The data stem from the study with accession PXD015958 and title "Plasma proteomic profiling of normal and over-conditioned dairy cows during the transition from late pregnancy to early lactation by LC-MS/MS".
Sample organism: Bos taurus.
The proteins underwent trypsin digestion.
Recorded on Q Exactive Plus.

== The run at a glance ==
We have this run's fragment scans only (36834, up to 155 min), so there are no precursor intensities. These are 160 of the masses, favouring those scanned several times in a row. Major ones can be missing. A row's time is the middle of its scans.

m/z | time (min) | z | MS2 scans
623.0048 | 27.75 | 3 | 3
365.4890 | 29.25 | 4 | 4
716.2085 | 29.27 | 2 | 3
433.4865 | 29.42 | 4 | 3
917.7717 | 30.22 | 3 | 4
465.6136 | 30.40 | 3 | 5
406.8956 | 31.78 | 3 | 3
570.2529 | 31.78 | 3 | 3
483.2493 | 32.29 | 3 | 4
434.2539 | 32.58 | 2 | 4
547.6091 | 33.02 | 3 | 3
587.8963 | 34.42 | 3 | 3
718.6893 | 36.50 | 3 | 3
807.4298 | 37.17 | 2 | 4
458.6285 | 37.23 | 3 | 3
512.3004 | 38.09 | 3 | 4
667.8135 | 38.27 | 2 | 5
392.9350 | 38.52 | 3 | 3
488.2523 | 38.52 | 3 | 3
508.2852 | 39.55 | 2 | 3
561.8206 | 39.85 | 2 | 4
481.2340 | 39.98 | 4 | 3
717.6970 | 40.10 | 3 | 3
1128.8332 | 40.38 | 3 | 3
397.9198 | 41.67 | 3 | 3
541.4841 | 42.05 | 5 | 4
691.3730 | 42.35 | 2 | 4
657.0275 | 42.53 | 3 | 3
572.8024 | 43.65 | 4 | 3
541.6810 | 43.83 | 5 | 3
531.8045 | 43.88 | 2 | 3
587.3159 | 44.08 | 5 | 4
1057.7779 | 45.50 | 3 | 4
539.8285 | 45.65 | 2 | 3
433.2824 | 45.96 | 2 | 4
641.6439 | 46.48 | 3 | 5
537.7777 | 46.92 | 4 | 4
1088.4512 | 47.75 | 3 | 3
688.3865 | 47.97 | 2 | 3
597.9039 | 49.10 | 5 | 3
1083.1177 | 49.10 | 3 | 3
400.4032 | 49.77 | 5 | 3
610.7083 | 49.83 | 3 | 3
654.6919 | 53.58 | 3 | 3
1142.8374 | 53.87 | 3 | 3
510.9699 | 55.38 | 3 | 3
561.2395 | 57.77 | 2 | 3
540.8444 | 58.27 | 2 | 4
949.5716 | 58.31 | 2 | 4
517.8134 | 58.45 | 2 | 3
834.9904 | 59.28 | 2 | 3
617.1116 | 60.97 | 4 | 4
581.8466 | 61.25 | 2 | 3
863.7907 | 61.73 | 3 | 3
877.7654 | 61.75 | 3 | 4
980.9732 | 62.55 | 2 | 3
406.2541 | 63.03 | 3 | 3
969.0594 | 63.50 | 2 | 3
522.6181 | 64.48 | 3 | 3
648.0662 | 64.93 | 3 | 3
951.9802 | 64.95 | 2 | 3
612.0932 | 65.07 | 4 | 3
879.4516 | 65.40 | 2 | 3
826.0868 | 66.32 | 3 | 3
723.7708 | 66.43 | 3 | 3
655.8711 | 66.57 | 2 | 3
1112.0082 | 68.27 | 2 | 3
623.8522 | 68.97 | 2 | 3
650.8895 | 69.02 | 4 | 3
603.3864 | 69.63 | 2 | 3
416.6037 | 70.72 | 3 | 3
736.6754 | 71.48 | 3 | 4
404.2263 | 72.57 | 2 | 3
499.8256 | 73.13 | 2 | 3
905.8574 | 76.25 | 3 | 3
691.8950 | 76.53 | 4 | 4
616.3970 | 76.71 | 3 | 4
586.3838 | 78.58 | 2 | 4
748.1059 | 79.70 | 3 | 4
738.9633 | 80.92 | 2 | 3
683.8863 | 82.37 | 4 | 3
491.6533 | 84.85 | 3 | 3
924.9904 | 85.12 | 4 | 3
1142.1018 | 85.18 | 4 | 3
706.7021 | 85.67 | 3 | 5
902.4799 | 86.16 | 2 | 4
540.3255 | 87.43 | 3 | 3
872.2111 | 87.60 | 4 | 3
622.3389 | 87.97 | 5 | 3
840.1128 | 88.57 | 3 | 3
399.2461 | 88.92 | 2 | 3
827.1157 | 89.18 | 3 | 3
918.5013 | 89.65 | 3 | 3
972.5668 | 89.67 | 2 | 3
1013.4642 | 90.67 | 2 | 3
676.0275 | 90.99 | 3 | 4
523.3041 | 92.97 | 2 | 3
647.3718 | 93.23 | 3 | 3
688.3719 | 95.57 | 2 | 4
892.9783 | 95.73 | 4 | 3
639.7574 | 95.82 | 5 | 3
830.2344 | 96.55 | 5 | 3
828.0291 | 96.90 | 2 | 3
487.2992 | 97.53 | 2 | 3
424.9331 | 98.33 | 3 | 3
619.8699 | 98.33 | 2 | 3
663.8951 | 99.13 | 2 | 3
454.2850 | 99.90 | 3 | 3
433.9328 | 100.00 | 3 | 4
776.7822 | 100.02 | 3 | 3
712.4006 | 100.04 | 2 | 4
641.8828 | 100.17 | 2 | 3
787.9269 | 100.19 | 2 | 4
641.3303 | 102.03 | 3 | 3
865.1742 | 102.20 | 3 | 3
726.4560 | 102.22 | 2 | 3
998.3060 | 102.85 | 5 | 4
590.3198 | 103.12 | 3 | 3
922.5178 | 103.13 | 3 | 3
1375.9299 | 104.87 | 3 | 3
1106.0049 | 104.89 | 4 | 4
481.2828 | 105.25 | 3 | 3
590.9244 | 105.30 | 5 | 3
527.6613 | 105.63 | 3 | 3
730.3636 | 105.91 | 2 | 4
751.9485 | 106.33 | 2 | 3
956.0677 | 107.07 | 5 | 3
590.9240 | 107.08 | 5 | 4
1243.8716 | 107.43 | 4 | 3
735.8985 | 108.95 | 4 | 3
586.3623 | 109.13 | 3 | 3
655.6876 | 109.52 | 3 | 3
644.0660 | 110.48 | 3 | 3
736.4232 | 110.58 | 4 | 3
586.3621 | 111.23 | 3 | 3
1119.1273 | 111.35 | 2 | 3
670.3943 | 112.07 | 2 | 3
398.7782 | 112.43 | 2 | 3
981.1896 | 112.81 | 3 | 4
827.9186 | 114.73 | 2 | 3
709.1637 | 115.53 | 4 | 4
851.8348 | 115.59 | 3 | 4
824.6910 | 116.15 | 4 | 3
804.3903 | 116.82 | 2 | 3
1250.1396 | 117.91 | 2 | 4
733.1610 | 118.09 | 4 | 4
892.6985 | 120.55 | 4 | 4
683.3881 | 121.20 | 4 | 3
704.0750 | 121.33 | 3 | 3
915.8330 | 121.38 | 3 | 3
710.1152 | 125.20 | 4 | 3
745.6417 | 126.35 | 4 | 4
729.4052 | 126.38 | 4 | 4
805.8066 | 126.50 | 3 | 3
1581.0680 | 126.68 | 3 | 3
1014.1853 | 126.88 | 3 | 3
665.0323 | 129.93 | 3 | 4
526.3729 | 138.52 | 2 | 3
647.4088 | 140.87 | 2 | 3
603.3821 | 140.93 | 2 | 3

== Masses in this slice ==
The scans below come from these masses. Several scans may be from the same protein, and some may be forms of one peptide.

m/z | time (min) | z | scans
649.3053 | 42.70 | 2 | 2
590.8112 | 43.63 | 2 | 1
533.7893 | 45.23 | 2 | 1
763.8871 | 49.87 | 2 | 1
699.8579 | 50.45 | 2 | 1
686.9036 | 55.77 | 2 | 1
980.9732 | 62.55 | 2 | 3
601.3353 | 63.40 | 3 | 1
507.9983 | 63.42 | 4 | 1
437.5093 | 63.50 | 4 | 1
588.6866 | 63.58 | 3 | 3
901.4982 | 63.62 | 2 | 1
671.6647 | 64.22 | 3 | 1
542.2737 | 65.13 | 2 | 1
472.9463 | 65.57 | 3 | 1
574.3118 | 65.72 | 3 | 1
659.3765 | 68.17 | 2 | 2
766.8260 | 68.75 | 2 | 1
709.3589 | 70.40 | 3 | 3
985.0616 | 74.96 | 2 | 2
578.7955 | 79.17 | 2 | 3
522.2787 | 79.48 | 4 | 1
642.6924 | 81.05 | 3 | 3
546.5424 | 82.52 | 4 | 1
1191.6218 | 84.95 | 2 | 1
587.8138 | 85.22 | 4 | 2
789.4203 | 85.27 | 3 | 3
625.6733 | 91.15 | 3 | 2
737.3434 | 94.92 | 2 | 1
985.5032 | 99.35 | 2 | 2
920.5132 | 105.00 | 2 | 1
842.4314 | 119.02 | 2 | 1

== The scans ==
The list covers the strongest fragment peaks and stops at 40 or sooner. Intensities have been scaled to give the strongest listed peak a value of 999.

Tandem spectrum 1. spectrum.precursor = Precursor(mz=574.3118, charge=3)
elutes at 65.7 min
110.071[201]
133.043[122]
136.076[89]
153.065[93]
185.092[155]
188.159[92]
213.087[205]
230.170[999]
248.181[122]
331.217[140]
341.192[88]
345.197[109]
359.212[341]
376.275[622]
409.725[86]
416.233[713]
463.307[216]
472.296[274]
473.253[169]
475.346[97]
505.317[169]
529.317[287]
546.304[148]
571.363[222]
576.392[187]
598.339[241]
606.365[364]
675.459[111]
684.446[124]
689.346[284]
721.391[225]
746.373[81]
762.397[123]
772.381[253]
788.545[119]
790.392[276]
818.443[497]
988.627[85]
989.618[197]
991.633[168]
Putative IDs: {"[TMT6plex]-ADIC[Carbamidomethyl]TLPDTEK[TMT6plex]": "very strong"}
Protein: Albumin (ALB, P02769)
Matched peaks: 230.170 = whole tag; 416.233 = b2; 376.275 = y1; 818.443 = y5; 606.365 = y3; 529.317 = b3; 689.346 = b4; 790.392 = b5; 772.381 = b5-18; 721.391 = y4; 213.087 = internal PD; 505.317 = y2; 185.092 = internal PD-28; 762.397 = a5; 133.043 = Imm-C(cam); 409.725 = y5^2

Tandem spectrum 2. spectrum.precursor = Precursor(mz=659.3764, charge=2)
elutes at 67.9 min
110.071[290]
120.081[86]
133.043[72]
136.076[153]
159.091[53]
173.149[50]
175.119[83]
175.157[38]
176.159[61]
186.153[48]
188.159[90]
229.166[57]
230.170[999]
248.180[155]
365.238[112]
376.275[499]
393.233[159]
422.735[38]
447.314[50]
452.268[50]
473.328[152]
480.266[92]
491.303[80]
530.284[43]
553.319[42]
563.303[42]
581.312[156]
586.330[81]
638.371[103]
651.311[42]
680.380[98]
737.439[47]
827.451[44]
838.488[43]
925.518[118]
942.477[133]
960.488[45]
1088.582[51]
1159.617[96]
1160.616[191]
Putative IDs: {"[TMT6plex]-YSTVFDK[TMT6plex]": "very strong"}
Protein: Albumin (ALB, P02769)
Matched peaks: 230.170 = whole tag; 376.275 = y1; 393.233 = b1; 581.312 = b3; 136.076 = Imm-Y; 942.477 = b6; 925.518 = y6; 365.238 = a1; 638.371 = y3; 680.380 = b4; 480.266 = b2; 120.081 = Imm-F; 491.303 = y2; 452.268 = a2; 737.439 = y4; 827.451 = b5; 838.488 = y5; 553.319 = a3; 563.303 = b3-18

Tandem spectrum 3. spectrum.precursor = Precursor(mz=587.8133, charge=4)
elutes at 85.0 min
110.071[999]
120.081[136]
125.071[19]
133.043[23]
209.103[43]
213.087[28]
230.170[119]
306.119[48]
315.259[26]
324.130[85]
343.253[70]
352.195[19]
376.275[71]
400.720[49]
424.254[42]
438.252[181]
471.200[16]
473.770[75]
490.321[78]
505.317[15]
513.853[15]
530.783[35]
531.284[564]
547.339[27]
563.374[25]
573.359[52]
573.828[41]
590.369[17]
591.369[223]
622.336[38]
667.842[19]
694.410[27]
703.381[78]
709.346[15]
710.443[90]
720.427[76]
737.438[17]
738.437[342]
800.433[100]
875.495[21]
Putative IDs: {"[TMT6plex]-LFTFHADIC[Carbamidomethyl]TLPD[Dehydrated]TEK[TMT6plex]": "weak", "[TMT6plex]-LFTFHADIC[Carbamidomethyl]TLPDT[Dehydrated]EK[TMT6plex]": "weak"}
Localization is not certain.
Protein: Albumin (ALB, P02769)
Matched peaks for the first candidate: 110.071 = Imm-H; 531.284 = b7^2; 738.437 = b4; 591.369 = b3; 438.252 = b5^2; 120.081 = Imm-F; 230.170 = whole tag; 800.433 = y5; 710.443 = a4; 324.130 = internal HAD; 490.321 = b2; 703.381 = y4; 720.427 = b4-18; 473.770 = b6^2; 376.275 = y1; 343.253 = b1; 573.359 = b3-18; 400.720 = y5^2; 209.103 = internal HA; 315.259 = a1; 563.374 = a3; 133.043 = Imm-C(cam); 875.495 = b5; 352.195 = y4^2; 667.842 = b9^2; 471.200 = internal FHAD; 505.317 = y2

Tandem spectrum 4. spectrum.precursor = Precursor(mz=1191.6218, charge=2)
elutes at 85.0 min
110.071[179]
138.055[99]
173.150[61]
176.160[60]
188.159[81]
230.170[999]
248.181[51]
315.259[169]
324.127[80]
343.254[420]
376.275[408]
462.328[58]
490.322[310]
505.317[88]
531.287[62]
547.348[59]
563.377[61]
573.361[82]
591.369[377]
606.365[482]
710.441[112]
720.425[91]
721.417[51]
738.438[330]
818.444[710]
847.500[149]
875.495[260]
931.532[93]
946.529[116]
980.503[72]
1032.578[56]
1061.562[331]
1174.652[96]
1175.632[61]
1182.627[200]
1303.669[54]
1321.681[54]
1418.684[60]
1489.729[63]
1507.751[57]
Putative IDs: unassigned

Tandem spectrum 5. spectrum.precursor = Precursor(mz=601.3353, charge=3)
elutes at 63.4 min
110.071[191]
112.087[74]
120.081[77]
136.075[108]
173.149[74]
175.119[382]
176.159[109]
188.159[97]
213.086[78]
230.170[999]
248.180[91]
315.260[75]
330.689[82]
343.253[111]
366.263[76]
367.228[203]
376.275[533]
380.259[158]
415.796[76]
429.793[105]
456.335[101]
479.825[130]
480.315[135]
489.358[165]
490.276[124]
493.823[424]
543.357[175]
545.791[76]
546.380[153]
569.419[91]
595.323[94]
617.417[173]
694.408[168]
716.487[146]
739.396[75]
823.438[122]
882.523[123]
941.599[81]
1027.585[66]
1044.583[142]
Putative IDs: unassigned

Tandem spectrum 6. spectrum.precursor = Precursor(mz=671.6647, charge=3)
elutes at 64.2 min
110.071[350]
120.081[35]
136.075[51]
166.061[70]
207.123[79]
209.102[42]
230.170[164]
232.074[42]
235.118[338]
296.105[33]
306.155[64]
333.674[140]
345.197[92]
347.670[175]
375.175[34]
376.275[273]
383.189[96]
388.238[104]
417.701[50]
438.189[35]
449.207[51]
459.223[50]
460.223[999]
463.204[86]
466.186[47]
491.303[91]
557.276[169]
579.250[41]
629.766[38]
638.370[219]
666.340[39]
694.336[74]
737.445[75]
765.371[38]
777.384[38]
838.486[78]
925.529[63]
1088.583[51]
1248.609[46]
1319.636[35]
Compared with scan 2, the neutral mass is about 695.23 Da heavier. Shared peaks include that scan's y1, y2, y3, y4 and y5.
Putative IDs: {"[TMT6plex]-DDPHAC[Carbamidomethyl]YSTVFDK[TMT6plex]": "very strong"}
Protein: Albumin (ALB, P02769)
Matched peaks: 460.223 = b2; 110.071 = Imm-H; 235.118 = internal PH; 376.275 = y1; 638.370 = y3; 347.670 = b4^2; 557.276 = b3; 230.170 = whole tag; 383.189 = b5^2; 345.197 = b1; 491.303 = y2; 463.204 = b6^2; 207.123 = internal PH-28; 838.486 = y5; 737.445 = y4; 694.336 = b4; 306.155 = internal PHA; 136.075 = Imm-Y; 1088.583 = y7; 466.186 = internal PHAC[Carbamidomethyl]; 1248.609 = y8; 232.074 = internal AC[Carbamidomethyl]; 209.102 = internal HA; 579.250 = b8-18^2; 666.340 = a4; 629.766 = b9-18^2; 765.371 = b5; 777.384 = y11^2; 120.081 = Imm-F; 1319.636 = y9

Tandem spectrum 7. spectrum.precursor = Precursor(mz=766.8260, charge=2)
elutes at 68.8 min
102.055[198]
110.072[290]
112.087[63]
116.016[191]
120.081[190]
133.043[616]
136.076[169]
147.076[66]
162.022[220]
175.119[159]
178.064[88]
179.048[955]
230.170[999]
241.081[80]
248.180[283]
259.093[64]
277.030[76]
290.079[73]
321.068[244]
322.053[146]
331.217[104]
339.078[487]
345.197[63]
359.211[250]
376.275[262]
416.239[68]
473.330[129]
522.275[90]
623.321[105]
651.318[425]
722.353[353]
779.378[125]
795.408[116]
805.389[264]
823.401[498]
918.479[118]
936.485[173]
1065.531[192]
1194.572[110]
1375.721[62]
Putative IDs: {"[TMT6plex]-EYEATLEEC[Carbamidomethyl]C[Carbamidomethyl]": "very strong"}
Protein: Albumin (ALB, P02769)
Matched peaks: 230.170 = whole tag; 179.048 = y1; 133.043 = Imm-C(cam); 823.401 = b5; 339.078 = y2; 651.318 = b3; 722.353 = b4; 805.389 = b5-18; 359.211 = b1; 321.068 = y2-18; 102.055 = Imm-E; 1065.531 = b7; 936.485 = b6; 136.076 = Imm-Y; 918.479 = b6-18; 795.408 = a5; 1194.572 = b8; 623.321 = a3; 331.217 = a1; 522.275 = b2; 241.081 = internal EE-18; 290.079 = internal EC[Carbamidomethyl]; 259.093 = internal EE

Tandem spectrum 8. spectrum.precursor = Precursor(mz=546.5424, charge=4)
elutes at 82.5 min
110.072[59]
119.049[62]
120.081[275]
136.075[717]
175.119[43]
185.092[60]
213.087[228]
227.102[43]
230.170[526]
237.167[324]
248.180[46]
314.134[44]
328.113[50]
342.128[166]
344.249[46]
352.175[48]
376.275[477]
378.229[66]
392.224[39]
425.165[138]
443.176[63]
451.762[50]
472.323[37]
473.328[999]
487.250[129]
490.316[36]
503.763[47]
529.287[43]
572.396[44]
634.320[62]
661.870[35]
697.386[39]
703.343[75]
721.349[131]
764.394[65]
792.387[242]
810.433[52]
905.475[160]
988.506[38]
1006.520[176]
Putative IDs: {"[TMT6plex]-PC[Carbamidomethyl]FSALTPDETYVPK[TMT6plex]": "very strong"}
Protein: Albumin (ALB, P02769)
Matched peaks: 473.328 = y2; 136.075 = Imm-Y; 230.170 = whole tag; 376.275 = y1; 237.167 = y2^2; 120.081 = Imm-F; 792.387 = b5; 213.087 = internal PD; 1006.520 = b7; 342.128 = internal PDE; 905.475 = b6; 721.349 = b4; 487.250 = b2; 703.343 = b4-18; 764.394 = a5; 443.176 = internal TPDE; 634.320 = b3; 185.092 = internal PD-28; 314.134 = internal TPD; 572.396 = y3; 988.506 = b7-18

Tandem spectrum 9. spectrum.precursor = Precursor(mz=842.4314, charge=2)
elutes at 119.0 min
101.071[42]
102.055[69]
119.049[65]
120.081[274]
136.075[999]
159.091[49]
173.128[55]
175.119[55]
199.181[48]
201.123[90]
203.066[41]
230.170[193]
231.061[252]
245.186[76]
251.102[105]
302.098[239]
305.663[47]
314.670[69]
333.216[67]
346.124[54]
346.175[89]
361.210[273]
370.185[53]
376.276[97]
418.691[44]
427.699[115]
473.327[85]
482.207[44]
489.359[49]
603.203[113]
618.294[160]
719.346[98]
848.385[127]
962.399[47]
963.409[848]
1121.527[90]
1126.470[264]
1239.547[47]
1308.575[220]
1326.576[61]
Putative IDs: {"[TMT6plex]-MPC[Carbamidomethyl]TEDYLSLIL": "very strong"}
Protein: Albumin (ALB, P02769)
Matched peaks: 136.075 = Imm-Y; 963.409 = b6; 361.210 = b1; 1126.470 = b7; 1308.575 = b9-18; 230.170 = whole tag; 618.294 = b3; 848.385 = b5; 603.203 = internal PC[Carbamidomethyl]TED; 719.346 = b4; 201.123 = internal LS; 245.186 = y2; 102.055 = Imm-E; 333.216 = a1; 1326.576 = b9; 173.128 = internal LS-28; 346.124 = internal TED; 1239.547 = b8

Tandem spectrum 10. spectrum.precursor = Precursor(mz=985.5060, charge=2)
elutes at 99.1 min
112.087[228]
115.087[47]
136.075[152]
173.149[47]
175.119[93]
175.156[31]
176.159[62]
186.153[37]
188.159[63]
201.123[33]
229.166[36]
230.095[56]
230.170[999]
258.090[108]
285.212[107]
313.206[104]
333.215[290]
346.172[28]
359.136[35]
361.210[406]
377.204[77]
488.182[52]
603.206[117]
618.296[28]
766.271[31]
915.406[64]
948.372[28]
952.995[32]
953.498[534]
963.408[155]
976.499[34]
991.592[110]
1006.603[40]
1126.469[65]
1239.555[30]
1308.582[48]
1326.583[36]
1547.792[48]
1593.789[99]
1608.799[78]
Putative IDs: {"[TMT6plex]-M[Oxidation]PC[Carbamidomethyl]TEDYLSLILNR": "weak"}
Protein: Albumin (ALB, P02769), if the peptide is right
Matched peaks: 230.170 = whole tag; 953.498 = p-64^2; 112.087 = Imm-R-17; 136.075 = Imm-Y; 991.592 = y8; 1593.789 = y13; 175.119 = y1; 377.204 = b1; 915.406 = b6-64; 976.499 = p-18^2

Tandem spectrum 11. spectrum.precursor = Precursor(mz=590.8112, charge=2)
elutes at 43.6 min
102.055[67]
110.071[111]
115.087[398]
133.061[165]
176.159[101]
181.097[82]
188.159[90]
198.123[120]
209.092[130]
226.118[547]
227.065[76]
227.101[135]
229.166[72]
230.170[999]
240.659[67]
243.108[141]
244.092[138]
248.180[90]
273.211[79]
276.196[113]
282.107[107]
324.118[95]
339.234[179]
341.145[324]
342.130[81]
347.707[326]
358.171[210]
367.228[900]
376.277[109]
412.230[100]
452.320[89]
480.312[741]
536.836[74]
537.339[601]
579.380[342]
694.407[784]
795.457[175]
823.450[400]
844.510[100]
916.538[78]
Putative IDs: {"[TMT6plex]-HLVDEPQN": "very strong"}
Protein: Albumin (ALB, P02769)
Matched peaks: 230.170 = whole tag; 367.228 = b1; 694.407 = b4; 480.312 = b2; 226.118 = internal PQ; 823.450 = b5; 579.380 = b3; 347.707 = b4^2; 341.145 = y3-17; 358.171 = y3; 339.234 = a1; 795.457 = a5; 133.061 = y1; 243.108 = y2-18; 244.092 = y2-17; 227.101 = internal EP; 209.092 = internal EP-18; 198.123 = internal PQ-28; 110.071 = Imm-H; 412.230 = b5^2; 324.118 = internal DEP-18; 452.320 = a2; 342.130 = internal DEP; 102.055 = Imm-E

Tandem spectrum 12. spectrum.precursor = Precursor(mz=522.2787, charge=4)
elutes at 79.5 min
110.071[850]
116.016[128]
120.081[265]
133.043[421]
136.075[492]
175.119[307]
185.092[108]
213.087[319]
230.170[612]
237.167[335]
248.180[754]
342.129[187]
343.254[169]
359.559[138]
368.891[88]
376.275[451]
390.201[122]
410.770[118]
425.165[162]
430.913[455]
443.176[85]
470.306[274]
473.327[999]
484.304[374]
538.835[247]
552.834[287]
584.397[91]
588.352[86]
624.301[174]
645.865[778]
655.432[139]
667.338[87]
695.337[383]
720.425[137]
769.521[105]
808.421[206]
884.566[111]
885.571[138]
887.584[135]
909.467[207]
Against scan 8, this peptide measures about 97.05 Da lighter. Recurring here: scan 8's y1, y2 and y2^2. Moved by the same mass: scan 8's b2 to 390.201 (b1 here), b4 to 624.301 (b3 here), b5 to 695.337 (b4 here), b6 to 808.421 (b5 here), b7 to 909.467 (b6 here).
Putative IDs: {"[TMT6plex]-C[Carbamidomethyl]FSALTPDETYVPK[TMT6plex]": "very strong"}
Protein: Albumin (ALB, P02769)
Matched peaks: 473.327 = y2; 230.170 = whole tag; 136.075 = Imm-Y; 376.275 = y1; 133.043 = Imm-C(cam); 695.337 = b4; 237.167 = y2^2; 120.081 = Imm-F; 909.467 = b6; 808.421 = b5; 342.129 = internal PDE; 624.301 = b3; 390.201 = b1; 667.338 = a4; 443.176 = internal TPDE

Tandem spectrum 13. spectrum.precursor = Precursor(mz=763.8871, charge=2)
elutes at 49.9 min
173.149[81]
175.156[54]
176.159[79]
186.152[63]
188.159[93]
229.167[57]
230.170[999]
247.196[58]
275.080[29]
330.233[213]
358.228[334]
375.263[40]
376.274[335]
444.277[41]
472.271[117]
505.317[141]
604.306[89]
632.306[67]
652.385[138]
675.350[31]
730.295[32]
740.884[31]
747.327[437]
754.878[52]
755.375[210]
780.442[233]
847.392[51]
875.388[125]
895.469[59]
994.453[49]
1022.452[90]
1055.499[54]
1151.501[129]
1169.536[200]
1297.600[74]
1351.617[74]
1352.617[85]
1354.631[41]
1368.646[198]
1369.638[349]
Putative IDs: {"[TMT6plex]-QNC[Carbamidomethyl]DQFEK[TMT6plex]": "very strong"}
Protein: Albumin (ALB, P02769)
Matched peaks: 230.170 = whole tag; 747.327 = b4; 376.274 = y1; 358.228 = b1; 780.442 = y4; 330.233 = a1; 755.375 = p-17^2; 1169.536 = y7; 505.317 = y2; 652.385 = y3; 1151.501 = b7; 875.388 = b5; 472.271 = b2; 1022.452 = b6; 604.306 = a3; 632.306 = b3; 895.469 = y5; 1055.499 = y6; 754.878 = p-18^2; 847.392 = a5; 994.453 = a6; 444.277 = a2; 730.295 = b4-17; 275.080 = internal NC[Carbamidomethyl]

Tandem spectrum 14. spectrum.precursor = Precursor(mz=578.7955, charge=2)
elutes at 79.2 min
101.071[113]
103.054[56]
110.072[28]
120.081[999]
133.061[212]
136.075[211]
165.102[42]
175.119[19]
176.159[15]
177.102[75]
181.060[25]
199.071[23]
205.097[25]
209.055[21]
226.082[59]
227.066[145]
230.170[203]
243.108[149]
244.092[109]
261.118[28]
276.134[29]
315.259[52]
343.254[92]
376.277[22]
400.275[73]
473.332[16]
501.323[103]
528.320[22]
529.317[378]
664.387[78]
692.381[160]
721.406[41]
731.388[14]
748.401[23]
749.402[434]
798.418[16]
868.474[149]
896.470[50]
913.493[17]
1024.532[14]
Putative IDs: {"[TMT6plex]-LGEYGFQN": "very strong"}
Protein: Albumin (ALB, P02769)
Matched peaks: 120.081 = Imm-F; 749.402 = b5; 529.317 = b3; 133.061 = y1; 136.075 = Imm-Y; 230.170 = whole tag; 692.381 = b4; 868.474 = a6; 243.108 = y2-18; 101.071 = Imm-Q; 244.092 = y2-17; 501.323 = a3; 343.254 = b1; 664.387 = a4; 177.102 = internal GF-28; 400.275 = b2; 315.259 = a1; 896.470 = b6; 721.406 = a5; 276.134 = internal FQ; 261.118 = y2; 205.097 = internal GF; 731.388 = b5-18; 1024.532 = b7

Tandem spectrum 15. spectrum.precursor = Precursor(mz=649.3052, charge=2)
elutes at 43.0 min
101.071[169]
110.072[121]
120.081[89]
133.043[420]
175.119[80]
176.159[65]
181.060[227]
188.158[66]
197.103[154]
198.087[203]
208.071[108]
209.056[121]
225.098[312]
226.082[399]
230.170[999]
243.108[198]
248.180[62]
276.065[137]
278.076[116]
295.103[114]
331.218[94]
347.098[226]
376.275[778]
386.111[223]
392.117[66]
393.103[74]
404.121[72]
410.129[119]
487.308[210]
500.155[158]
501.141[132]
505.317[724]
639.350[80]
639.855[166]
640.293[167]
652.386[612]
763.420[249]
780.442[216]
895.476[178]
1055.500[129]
Compared with scan 13, the neutral mass is about 229.16 Da lighter. Recurring here: scan 13's y1, y2, y3, y4, y5 and y6. Shifted by that mass: that scan's b2 to 243.108.
Putative IDs: {"QNC[Carbamidomethyl]DQFEK[TMT6plex]": "very strong"}
Protein: Albumin (ALB, P02769)
Matched peaks: 230.170 = whole tag; 376.275 = y1; 505.317 = y2; 652.386 = y3; 133.043 = Imm-C(cam); 226.082 = b2-17; 225.098 = b2-18; 763.420 = y4-17; 386.111 = b3-17; 780.442 = y4; 487.308 = y2-18; 243.108 = b2; 895.476 = y5; 101.071 = a1; 640.293 = p-18^2; 500.155 = b4-18; 276.065 = internal C[Carbamidomethyl]D; 501.141 = b4-17; 1055.500 = y6; 120.081 = Imm-F; 404.121 = internal C[Carbamidomethyl]DQ

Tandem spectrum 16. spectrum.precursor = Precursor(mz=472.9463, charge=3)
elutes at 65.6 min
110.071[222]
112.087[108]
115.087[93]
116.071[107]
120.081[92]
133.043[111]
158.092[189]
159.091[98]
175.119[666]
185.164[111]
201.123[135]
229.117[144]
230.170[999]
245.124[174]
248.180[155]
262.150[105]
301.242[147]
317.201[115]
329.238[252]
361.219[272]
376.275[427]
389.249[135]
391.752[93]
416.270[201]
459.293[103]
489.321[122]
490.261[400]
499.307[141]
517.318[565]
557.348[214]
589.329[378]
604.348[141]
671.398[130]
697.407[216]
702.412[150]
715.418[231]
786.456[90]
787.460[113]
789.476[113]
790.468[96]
Putative IDs: {"[TMT6plex]-VSTPTLVEVSR": "very strong"}
Protein: Albumin (ALB, P02769)
Matched peaks: 230.170 = whole tag; 175.119 = y1; 517.318 = b3; 490.261 = y4; 589.329 = y5; 361.219 = y3; 329.238 = b1; 715.418 = b5; 697.407 = b5-18; 416.270 = b2; 158.092 = y1-17; 245.124 = y2-17; 702.412 = y6; 301.242 = a1; 229.117 = internal VE; 499.307 = b3-18; 201.123 = internal VE-28; 489.321 = a3; 112.087 = Imm-R-17; 262.150 = y2

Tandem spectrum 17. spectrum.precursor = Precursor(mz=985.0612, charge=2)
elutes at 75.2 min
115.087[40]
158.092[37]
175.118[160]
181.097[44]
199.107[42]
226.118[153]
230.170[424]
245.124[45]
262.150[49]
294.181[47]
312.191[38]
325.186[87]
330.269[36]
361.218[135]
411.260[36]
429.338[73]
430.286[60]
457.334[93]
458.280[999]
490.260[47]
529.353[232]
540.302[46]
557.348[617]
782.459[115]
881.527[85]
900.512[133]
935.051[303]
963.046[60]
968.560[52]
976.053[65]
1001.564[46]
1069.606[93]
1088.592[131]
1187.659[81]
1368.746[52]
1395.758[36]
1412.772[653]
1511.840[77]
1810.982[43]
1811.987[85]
Compared with scan 16, the neutral mass is about 552.29 Da heavier. The peaks in common include scan 16's y1, y2, y3 and y4. Shifted by that mass: that scan's b1 to 881.527 (b5 here), b2 to 968.560 (b6 here), b3 to 1069.606 (b7 here).
Putative IDs: {"[TMT6plex]-K[Succinyl]VPQVSTPTLVEVSR": "strong"}
Protein: Albumin (ALB, P02769)
Matched peaks: 458.280 = b1; 1412.772 = y13; 557.348 = b2; 230.170 = whole tag; 529.353 = a2; 175.118 = y1; 226.118 = internal PQ; 361.218 = y3; 900.512 = y8; 1088.592 = y10; 782.459 = b4; 1069.606 = b7; 325.186 = internal VPQ; 881.527 = b5; 1187.659 = y11; 1511.840 = y14; 976.053 = p-18^2; 430.286 = a1; 968.560 = b6; 262.150 = y2; 294.181 = internal PTL-18; 490.260 = y4; 1001.564 = y9; 540.302 = internal PTLVE; 245.124 = y2-17; 181.097 = internal TP-18; 199.107 = internal TP; 312.191 = internal PTL; 158.092 = y1-17; 411.260 = internal PTLV

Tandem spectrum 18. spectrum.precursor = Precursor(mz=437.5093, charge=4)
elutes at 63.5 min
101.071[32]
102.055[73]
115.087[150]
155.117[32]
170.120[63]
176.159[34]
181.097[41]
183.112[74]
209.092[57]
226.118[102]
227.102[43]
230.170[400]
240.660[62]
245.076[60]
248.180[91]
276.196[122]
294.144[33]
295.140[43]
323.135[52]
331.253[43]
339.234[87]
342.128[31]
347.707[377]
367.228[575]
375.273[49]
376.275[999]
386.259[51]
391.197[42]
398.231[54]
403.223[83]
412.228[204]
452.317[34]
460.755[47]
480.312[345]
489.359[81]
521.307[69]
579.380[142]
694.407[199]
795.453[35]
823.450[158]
Putative IDs: {"[TMT6plex]-HLVDEPQN[Ammonia-loss]LIK[TMT6plex]": "weak", "[TMT6plex]-HLVDEPQ[Ammonia-loss]NLIK[TMT6plex]": "very weak"}
Localization is not certain.
Protein: Albumin (ALB, P02769), if the peptide is right
Matched peaks for the first candidate: 376.275 = y1; 367.228 = b1; 230.170 = whole tag; 347.707 = b4^2; 480.312 = b2; 412.228 = b5^2; 694.407 = b4; 823.450 = b5; 579.380 = b3; 226.118 = internal PQ; 339.234 = a1; 403.223 = b5-18^2; 489.359 = y2; 102.055 = Imm-E; 240.660 = b2^2; 245.076 = internal DE; 209.092 = internal EP-18; 323.135 = internal PQN[Ammonia-loss]; 460.755 = b6^2; 227.102 = internal EP; 795.453 = a5; 452.317 = a2; 101.071 = Imm-Q; 342.128 = internal DEP

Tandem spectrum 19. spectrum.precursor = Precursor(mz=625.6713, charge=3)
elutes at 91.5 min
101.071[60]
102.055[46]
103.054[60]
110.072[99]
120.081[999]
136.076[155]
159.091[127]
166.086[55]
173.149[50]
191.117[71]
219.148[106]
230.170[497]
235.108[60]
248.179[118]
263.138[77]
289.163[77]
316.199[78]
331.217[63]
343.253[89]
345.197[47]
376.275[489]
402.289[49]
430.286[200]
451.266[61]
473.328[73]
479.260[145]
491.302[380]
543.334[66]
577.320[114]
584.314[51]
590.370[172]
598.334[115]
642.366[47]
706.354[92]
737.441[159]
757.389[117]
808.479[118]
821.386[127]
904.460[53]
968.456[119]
Putative IDs: {"[TMT6plex]-TVM[Oxidation]EN[Deamidated]FVAFVDK[TMT6plex]": "very strong"}
Protein: Albumin (ALB, P02769)
Matched peaks: 120.081 = Imm-F; 230.170 = whole tag; 376.275 = y1; 491.302 = y2; 430.286 = b2; 590.370 = y3; 737.441 = y4; 821.386 = b5; 968.456 = b6; 808.479 = y5; 757.389 = b5-64; 577.320 = b3; 331.217 = b1; 904.460 = b6-64; 402.289 = a2; 642.366 = b4-64; 102.055 = Imm-E

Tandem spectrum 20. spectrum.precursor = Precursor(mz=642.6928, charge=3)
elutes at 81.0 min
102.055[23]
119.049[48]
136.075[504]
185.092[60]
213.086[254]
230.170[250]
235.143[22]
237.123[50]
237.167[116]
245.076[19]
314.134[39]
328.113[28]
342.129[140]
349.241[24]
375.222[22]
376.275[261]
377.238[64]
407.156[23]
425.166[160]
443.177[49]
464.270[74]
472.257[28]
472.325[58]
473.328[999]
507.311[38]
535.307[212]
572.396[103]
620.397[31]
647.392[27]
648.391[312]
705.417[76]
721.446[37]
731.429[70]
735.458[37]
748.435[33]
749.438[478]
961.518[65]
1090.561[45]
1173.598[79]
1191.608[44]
Against scan 12, this peptide measures about 160.03 Da lighter. Shared peaks include that scan's y1, y2 and y2^2. Moved by the same mass: scan 12's b3 to 464.270 (b2 here), b4 to 535.307 (b3 here), b5 to 648.391 (b4 here), b6 to 749.438 (b5 here).
Putative IDs: {"[TMT6plex]-FSALTPDETYVPK[TMT6plex]": "very strong"}
Protein: Albumin (ALB, P02769)
Matched peaks: 473.328 = y2; 136.075 = Imm-Y; 749.438 = b5; 648.391 = b4; 376.275 = y1; 213.086 = internal PD; 230.170 = whole tag; 535.307 = b3; 342.129 = internal PDE; 237.167 = y2^2; 572.396 = y3; 1173.598 = b9-18; 464.270 = b2; 731.429 = b5-18; 961.518 = b7; 377.238 = b1; 185.092 = internal PD-28; 443.177 = internal TPDE; 1090.561 = b8; 1191.608 = b9; 314.134 = internal TPD; 507.311 = a3; 721.446 = a5; 735.458 = y4; 620.397 = a4; 349.241 = a1; 102.055 = Imm-E; 245.076 = internal DE

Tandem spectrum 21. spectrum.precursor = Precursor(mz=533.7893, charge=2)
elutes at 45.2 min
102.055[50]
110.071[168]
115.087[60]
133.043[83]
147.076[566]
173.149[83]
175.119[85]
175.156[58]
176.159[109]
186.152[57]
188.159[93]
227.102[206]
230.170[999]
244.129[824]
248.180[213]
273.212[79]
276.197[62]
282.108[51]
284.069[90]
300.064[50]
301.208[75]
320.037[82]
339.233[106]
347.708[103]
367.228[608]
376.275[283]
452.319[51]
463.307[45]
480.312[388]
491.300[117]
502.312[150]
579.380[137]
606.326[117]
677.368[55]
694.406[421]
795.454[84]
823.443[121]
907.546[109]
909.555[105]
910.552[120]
Against scan 11, the neutral mass is about 114.04 Da lighter. Shared peaks include that scan's b1, b2, b3, b4, b4^2 and b5. Moved by the same mass: that scan's y3 to 244.129 (y2 here).
Putative IDs: {"[TMT6plex]-HLVDEPQ": "very strong"}
Protein: Albumin (ALB, P02769)
Matched peaks: 230.170 = whole tag; 244.129 = y2; 367.228 = b1; 147.076 = y1; 694.406 = b4; 480.312 = b2; 227.102 = y2-17; 110.071 = Imm-H; 579.380 = b3; 823.443 = b5; 339.233 = a1; 347.708 = b4^2; 795.454 = a5; 452.319 = a2; 102.055 = Imm-E

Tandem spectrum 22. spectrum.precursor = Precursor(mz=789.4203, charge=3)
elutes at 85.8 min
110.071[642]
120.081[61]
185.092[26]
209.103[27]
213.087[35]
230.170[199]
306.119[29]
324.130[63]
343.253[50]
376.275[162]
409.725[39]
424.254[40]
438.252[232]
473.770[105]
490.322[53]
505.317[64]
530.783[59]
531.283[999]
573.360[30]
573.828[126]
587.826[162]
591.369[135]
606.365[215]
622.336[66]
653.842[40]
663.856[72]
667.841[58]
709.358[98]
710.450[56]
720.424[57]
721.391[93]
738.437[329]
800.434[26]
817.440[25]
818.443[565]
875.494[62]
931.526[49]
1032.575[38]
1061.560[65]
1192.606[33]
Compared with scan 1, this peptide measures about 645.33 Da heavier. Shared peaks include that scan's y1, y2, y3, y4, y5 and y5^2. Moved by the same mass: scan 1's b2 to 1061.560 (b7 here).
Putative IDs: {"[TMT6plex]-LFTFHADIC[Carbamidomethyl]TLPDTEK[TMT6plex]": "very strong"}
Protein: Albumin (ALB, P02769)
Matched peaks: 531.283 = b7^2; 110.071 = Imm-H; 818.443 = y5; 738.437 = b4; 438.252 = b5^2; 606.365 = y3; 230.170 = whole tag; 376.275 = y1; 587.826 = b8^2; 591.369 = b3; 473.770 = b6^2; 709.358 = b10-18^2; 721.391 = y4; 1061.560 = b7; 505.317 = y2; 324.130 = internal HAD; 875.494 = b5; 120.081 = Imm-F; 667.841 = b9^2; 720.424 = b4-18; 490.322 = b2; 343.253 = b1; 931.526 = y6; 409.725 = y5^2; 1032.575 = y7; 213.087 = internal PD; 1192.606 = y8; 573.360 = b3-18; 209.103 = internal HA; 185.092 = internal PD-28; 800.434 = y5-18

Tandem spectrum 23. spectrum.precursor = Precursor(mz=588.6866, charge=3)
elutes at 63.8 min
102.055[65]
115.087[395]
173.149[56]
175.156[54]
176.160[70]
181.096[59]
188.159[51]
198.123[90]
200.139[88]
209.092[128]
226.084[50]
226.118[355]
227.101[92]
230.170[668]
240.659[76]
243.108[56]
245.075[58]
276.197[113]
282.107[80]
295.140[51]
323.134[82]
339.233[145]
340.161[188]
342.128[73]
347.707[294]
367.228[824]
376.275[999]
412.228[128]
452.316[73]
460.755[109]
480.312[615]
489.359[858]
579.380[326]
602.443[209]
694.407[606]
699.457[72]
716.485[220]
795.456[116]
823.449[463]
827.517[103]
Against scan 11, the neutral mass is about 583.43 Da heavier. Shared peaks include scan 11's b1, b2, b3, b4, b4^2, b5 and b5^2. Moved by the same mass: scan 11's y1 to 716.485 (y4 here).
Putative IDs: {"[TMT6plex]-HLVDEPQNLIK[TMT6plex]": "very strong"}
Protein: Albumin (ALB, P02769)
Matched peaks: 376.275 = y1; 489.359 = y2; 367.228 = b1; 230.170 = whole tag; 480.312 = b2; 694.407 = b4; 823.449 = b5; 226.118 = internal PQ; 579.380 = b3; 347.707 = b4^2; 716.485 = y4; 602.443 = y3; 340.161 = internal PQN; 339.233 = a1; 209.092 = internal EP-18; 412.228 = b5^2; 795.456 = a5; 460.755 = b6^2; 827.517 = y5-17; 227.101 = internal EP; 198.123 = internal PQ-28; 240.659 = b2^2; 452.316 = a2; 342.128 = internal DEP; 699.457 = y4-17; 102.055 = Imm-E; 245.075 = internal DE; 243.108 = internal QN

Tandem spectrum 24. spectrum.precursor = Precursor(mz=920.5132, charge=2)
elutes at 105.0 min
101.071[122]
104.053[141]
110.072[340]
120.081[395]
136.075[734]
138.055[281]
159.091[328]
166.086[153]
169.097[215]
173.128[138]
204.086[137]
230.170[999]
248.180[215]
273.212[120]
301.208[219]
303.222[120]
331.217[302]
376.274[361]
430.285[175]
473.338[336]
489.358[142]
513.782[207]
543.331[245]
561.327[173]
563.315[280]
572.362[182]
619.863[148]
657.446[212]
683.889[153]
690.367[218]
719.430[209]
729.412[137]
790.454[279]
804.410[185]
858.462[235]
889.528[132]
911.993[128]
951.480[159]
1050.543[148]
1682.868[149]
Compared with scan 19, this peptide measures about 34.98 Da lighter. The peaks in common include that scan's b1, b2 and y1.
Putative IDs: {"[TMT6plex]-TVMENFVAFVD[Dehydrated]K[TMT6plex]": "strong"}
Protein: Albumin (ALB, P02769)
Matched peaks: 230.170 = whole tag; 120.081 = Imm-F; 376.274 = y1; 331.217 = b1; 790.454 = y5; 690.367 = b4; 719.430 = y4; 804.410 = b5; 572.362 = y3; 430.285 = b2; 561.327 = b3; 951.480 = b6; 1050.543 = b7; 104.053 = Imm-M; 889.528 = y6; 911.993 = p-17^2; 303.222 = a1

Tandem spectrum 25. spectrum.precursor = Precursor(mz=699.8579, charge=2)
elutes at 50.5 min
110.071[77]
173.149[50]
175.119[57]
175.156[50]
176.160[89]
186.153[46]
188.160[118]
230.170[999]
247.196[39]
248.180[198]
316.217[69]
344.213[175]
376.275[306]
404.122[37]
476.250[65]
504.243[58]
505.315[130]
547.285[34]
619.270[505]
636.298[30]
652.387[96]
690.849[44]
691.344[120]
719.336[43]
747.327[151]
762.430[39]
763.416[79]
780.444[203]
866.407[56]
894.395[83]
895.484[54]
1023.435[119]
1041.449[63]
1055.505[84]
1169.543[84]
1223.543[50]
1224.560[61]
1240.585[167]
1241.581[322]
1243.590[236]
Against scan 15, the neutral mass is about 101.11 Da heavier. The peaks in common include that scan's y1, y2, y3, y4 and y6. Shifted by that mass: that scan's b2 to 344.213 (b1 here).
Putative IDs: {"[TMT6plex]-NC[Carbamidomethyl]DQFEK[TMT6plex]": "very strong"}
Protein: Albumin (ALB, P02769)
Matched peaks: 230.170 = whole tag; 619.270 = b3; 376.275 = y1; 780.444 = y4; 344.213 = b1; 747.327 = b4; 505.315 = y2; 691.344 = p-17^2; 1023.435 = b6; 652.387 = y3; 1055.505 = y6; 894.395 = b5; 763.416 = y4-17; 316.217 = a1; 476.250 = a2; 504.243 = b2; 866.407 = a5; 690.849 = p-18^2; 719.336 = a4; 762.430 = y4-18; 404.122 = internal C[Carbamidomethyl]DQ

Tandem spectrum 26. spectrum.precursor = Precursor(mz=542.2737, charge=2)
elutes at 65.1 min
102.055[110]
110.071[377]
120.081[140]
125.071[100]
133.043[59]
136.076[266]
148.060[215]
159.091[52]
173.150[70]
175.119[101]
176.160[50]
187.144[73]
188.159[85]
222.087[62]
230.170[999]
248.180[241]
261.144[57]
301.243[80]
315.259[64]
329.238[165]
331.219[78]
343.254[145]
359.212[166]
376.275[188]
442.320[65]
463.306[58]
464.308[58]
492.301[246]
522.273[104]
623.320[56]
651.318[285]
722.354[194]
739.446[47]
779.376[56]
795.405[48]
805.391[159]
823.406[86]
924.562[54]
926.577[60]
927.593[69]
Relative to scan 7, this peptide measures about 449.10 Da lighter. Shared peaks include scan 7's b1, b2, b3, b4 and b5.
Putative IDs: {"[TMT6plex]-EYEATLE": "very strong"}
Protein: Albumin (ALB, P02769)
Matched peaks: 230.170 = whole tag; 651.318 = b3; 136.076 = Imm-Y; 148.060 = y1; 722.354 = b4; 359.212 = b1; 805.391 = b5-18; 102.055 = Imm-E; 522.273 = b2; 823.406 = b5; 331.219 = a1; 261.144 = y2; 623.320 = a3; 795.405 = a5

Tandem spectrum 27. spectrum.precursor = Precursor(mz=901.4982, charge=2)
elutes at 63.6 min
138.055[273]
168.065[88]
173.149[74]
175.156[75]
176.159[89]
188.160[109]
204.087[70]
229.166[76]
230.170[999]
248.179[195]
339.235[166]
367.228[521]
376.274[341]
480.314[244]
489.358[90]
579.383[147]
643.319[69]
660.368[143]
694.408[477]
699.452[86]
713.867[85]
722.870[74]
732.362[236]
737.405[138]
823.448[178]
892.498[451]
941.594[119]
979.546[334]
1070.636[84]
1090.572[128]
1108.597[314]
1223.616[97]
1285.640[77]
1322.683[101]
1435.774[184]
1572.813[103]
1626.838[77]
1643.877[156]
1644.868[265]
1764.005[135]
Against scan 23, this peptide measures about 37.94 Da heavier. Shared peaks include scan 23's b1, b2, b3, b4, y1 and y2.
Putative IDs: {"[TMT6plex]-HLVDEPQNLIK[TMT6plex], carrying a calcium ion in place of two protons (+37.947 Da) at an undetermined site": "strong"}
Protein: Albumin (ALB, P02769)
Matched peaks: 230.170 = whole tag; 367.228 = b1; 694.408 = b4; 892.498 = p-18^2; 376.274 = y1; 1108.597 = y7; 480.314 = b2; 1435.774 = y10; 339.235 = a1; 579.383 = b3; 1090.572 = y7-18; 941.594 = y6; 1322.683 = y9; 1223.616 = y8; 489.358 = y2; 699.452 = y4-17; 713.867 = b10^2

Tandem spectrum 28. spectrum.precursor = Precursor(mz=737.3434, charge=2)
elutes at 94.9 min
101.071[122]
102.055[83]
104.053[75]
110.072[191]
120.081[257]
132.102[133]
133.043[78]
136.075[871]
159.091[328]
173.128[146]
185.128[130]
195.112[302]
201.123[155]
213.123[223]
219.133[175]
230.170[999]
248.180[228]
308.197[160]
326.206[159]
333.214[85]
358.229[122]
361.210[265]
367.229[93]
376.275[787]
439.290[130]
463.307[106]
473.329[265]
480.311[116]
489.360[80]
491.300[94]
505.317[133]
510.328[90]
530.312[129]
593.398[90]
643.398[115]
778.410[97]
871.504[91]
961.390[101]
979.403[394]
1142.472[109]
Putative IDs: {"[TMT6plex]-MP[Oxidation]C[Carbamidomethyl]TEDYLSL": "moderate", "[TMT6plex]-M[Oxidation]PC[Carbamidomethyl]TEDYLSL": "very weak"}
Localization is not certain.
Protein: Albumin (ALB, P02769), if the peptide is right
Matched peaks for the first candidate: 230.170 = whole tag; 136.075 = Imm-Y; 979.403 = b6; 361.210 = b1; 219.133 = y2; 201.123 = y2-18; 132.102 = y1; 1142.472 = b7; 961.390 = b6-18; 333.214 = a1; 102.055 = Imm-E; 133.043 = Imm-C(cam); 104.053 = Imm-M

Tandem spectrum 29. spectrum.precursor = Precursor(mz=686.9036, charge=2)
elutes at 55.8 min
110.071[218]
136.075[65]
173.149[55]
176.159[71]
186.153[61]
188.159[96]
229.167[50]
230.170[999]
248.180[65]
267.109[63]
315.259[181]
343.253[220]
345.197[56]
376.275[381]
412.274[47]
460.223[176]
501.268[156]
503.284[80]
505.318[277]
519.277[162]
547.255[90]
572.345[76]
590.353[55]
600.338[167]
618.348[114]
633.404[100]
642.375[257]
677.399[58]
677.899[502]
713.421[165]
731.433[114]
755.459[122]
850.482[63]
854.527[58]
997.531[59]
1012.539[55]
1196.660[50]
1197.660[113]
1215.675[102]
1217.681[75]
Putative IDs: none found

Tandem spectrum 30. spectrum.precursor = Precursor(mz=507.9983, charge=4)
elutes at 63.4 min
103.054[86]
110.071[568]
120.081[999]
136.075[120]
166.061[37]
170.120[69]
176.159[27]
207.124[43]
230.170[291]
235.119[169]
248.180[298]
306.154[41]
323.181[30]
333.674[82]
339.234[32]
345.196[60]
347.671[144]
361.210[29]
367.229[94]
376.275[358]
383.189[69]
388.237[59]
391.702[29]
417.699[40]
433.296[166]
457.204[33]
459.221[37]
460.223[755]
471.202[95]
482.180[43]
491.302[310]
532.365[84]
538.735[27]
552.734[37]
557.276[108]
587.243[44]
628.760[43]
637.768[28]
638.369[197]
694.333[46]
Putative IDs: unidentified

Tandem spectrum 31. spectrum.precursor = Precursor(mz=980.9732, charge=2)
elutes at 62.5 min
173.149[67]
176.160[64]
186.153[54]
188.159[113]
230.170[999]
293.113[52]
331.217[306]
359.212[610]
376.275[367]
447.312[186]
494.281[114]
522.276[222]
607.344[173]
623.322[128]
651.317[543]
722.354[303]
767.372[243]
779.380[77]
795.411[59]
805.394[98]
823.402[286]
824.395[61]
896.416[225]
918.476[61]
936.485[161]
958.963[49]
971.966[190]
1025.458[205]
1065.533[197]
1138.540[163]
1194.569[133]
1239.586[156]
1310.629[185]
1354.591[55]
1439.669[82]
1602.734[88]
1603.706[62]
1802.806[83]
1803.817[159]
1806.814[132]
Relative to scan 7, this peptide measures about 428.29 Da heavier. Recurring here: that scan's b1, b2, b3, b4, b5, b6, b7 and b8. Shifted by that mass: that scan's y1 to 607.344 (y3 here), y2 to 767.372 (y4 here).
Putative IDs: {"[TMT6plex]-EYEATLEEC[Carbamidomethyl]C[Carbamidomethyl]AK[TMT6plex]": "very strong"}
Protein: Albumin (ALB, P02769)
Matched peaks: 230.170 = whole tag; 359.212 = b1; 651.317 = b3; 376.275 = y1; 331.217 = a1; 722.354 = b4; 823.402 = b5; 767.372 = y4; 896.416 = y5; 522.276 = b2; 1025.458 = y6; 1065.533 = b7; 971.966 = p-18^2; 447.312 = y2; 1310.629 = y9; 607.344 = y3; 1138.540 = y7; 936.485 = b6; 1239.586 = y8; 1194.569 = b8; 623.322 = a3; 494.281 = a2; 805.394 = b5-18; 1602.734 = y11; 1439.669 = y10; 918.476 = b6-18; 795.411 = a5; 1354.591 = b9; 293.113 = internal YE

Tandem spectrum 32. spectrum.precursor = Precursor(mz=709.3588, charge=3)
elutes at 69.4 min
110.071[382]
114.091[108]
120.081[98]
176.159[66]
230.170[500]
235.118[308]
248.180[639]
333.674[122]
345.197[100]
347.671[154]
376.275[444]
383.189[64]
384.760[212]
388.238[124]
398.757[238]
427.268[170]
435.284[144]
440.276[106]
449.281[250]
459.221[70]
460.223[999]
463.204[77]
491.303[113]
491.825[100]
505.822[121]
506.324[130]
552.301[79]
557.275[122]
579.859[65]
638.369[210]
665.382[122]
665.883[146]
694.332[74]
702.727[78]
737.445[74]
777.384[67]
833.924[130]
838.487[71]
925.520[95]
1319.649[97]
Relative to scan 6, the neutral mass is about 113.08 Da heavier. The peaks in common include that scan's b1, b2, b3, b4, b4^2, b5^2 and b6^2. Shifted by that mass, divided by the ion's charge: scan 6's y11^2 to 833.924 (y12^2 here).
Putative IDs: {"[TMT6plex]-DDPHAC[Carbamidomethyl]YSTVFDK[TMT6plex]L": "moderate"}
Protein: Albumin (ALB, P02769), if the peptide is right
Matched peaks: 460.223 = b2; 230.170 = whole tag; 110.071 = Imm-H; 347.671 = b4^2; 833.924 = y12^2; 557.275 = b3; 114.091 = y1-18; 345.197 = b1; 120.081 = Imm-F; 463.204 = b6^2; 694.332 = b4; 383.189 = b5^2

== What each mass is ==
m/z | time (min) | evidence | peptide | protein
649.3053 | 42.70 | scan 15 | QNC[Carbamidomethyl]DQFEK[TMT6plex] | ALB
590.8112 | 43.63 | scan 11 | [TMT6plex]-HLVDEPQN | ALB
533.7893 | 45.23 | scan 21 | [TMT6plex]-HLVDEPQ | ALB
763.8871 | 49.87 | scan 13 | [TMT6plex]-QNC[Carbamidomethyl]DQFEK[TMT6plex] | ALB
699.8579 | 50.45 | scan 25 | [TMT6plex]-NC[Carbamidomethyl]DQFEK[TMT6plex] | ALB
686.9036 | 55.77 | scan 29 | unknown | -
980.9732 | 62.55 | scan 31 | [TMT6plex]-EYEATLEEC[Carbamidomethyl]C[Carbamidomethyl]AK[TMT6plex] | ALB
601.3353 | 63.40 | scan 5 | unknown | -
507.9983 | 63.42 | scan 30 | unknown | -
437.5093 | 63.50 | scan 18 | [TMT6plex]-HLVDEPQN[Ammonia-loss]LIK[TMT6plex] (only a guess) | ALB, if the peptide is right
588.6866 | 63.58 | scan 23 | [TMT6plex]-HLVDEPQNLIK[TMT6plex] | ALB
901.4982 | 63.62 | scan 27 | [TMT6plex]-HLVDEPQNLIK[TMT6plex] plus a calcium ion in place of two protons (+37.947 Da), site not determined | ALB
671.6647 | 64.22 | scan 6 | [TMT6plex]-DDPHAC[Carbamidomethyl]YSTVFDK[TMT6plex] | ALB
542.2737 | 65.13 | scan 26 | [TMT6plex]-EYEATLE | ALB
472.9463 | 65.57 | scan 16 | [TMT6plex]-VSTPTLVEVSR | ALB
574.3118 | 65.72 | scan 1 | [TMT6plex]-ADIC[Carbamidomethyl]TLPDTEK[TMT6plex] | ALB
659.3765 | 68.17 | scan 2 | [TMT6plex]-YSTVFDK[TMT6plex] | ALB
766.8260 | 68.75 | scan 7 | [TMT6plex]-EYEATLEEC[Carbamidomethyl]C[Carbamidomethyl] | ALB
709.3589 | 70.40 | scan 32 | [TMT6plex]-DDPHAC[Carbamidomethyl]YSTVFDK[TMT6plex]L (uncertain) | ALB, if the peptide is right
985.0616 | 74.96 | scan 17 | [TMT6plex]-K[Succinyl]VPQVSTPTLVEVSR | ALB
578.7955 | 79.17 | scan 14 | [TMT6plex]-LGEYGFQN | ALB
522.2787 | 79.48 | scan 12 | [TMT6plex]-C[Carbamidomethyl]FSALTPDETYVPK[TMT6plex] | ALB
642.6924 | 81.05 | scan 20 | [TMT6plex]-FSALTPDETYVPK[TMT6plex] | ALB
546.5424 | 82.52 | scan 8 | [TMT6plex]-PC[Carbamidomethyl]FSALTPDETYVPK[TMT6plex] | ALB
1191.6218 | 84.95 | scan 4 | unknown | -
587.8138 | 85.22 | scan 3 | [TMT6plex]-LFTFHADIC[Carbamidomethyl]TLPD[Dehydrated]TEK[TMT6plex] (site uncertain) | ALB
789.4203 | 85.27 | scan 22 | [TMT6plex]-LFTFHADIC[Carbamidomethyl]TLPDTEK[TMT6plex] | ALB
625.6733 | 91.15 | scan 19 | [TMT6plex]-TVM[Oxidation]EN[Deamidated]FVAFVDK[TMT6plex] | ALB
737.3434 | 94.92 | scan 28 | [TMT6plex]-MP[Oxidation]C[Carbamidomethyl]TEDYLSL (uncertain) | ALB, if the peptide is right
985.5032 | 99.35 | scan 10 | [TMT6plex]-M[Oxidation]PC[Carbamidomethyl]TEDYLSLILNR (uncertain) | ALB, if the peptide is right
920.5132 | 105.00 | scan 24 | [TMT6plex]-TVMENFVAFVD[Dehydrated]K[TMT6plex] | ALB
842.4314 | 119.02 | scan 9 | [TMT6plex]-MPC[Carbamidomethyl]TEDYLSLIL | ALB

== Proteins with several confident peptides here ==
- Scans 1, 2, 3, 6, 7, 8, 9, 11, 12, 13, 14, 15, 16, 17, 19, 20, 21, 22, 23, 24, 25, 26, 27 and 31: 20 peptides of Albumin (ALB, P02769). These scans cover residues 375-399, 402-428, 437-451, 469-480, 509-523, 529-544 and 569-580 of its 607 residues. Scans 10, 18, 28 and 32 may belong here too.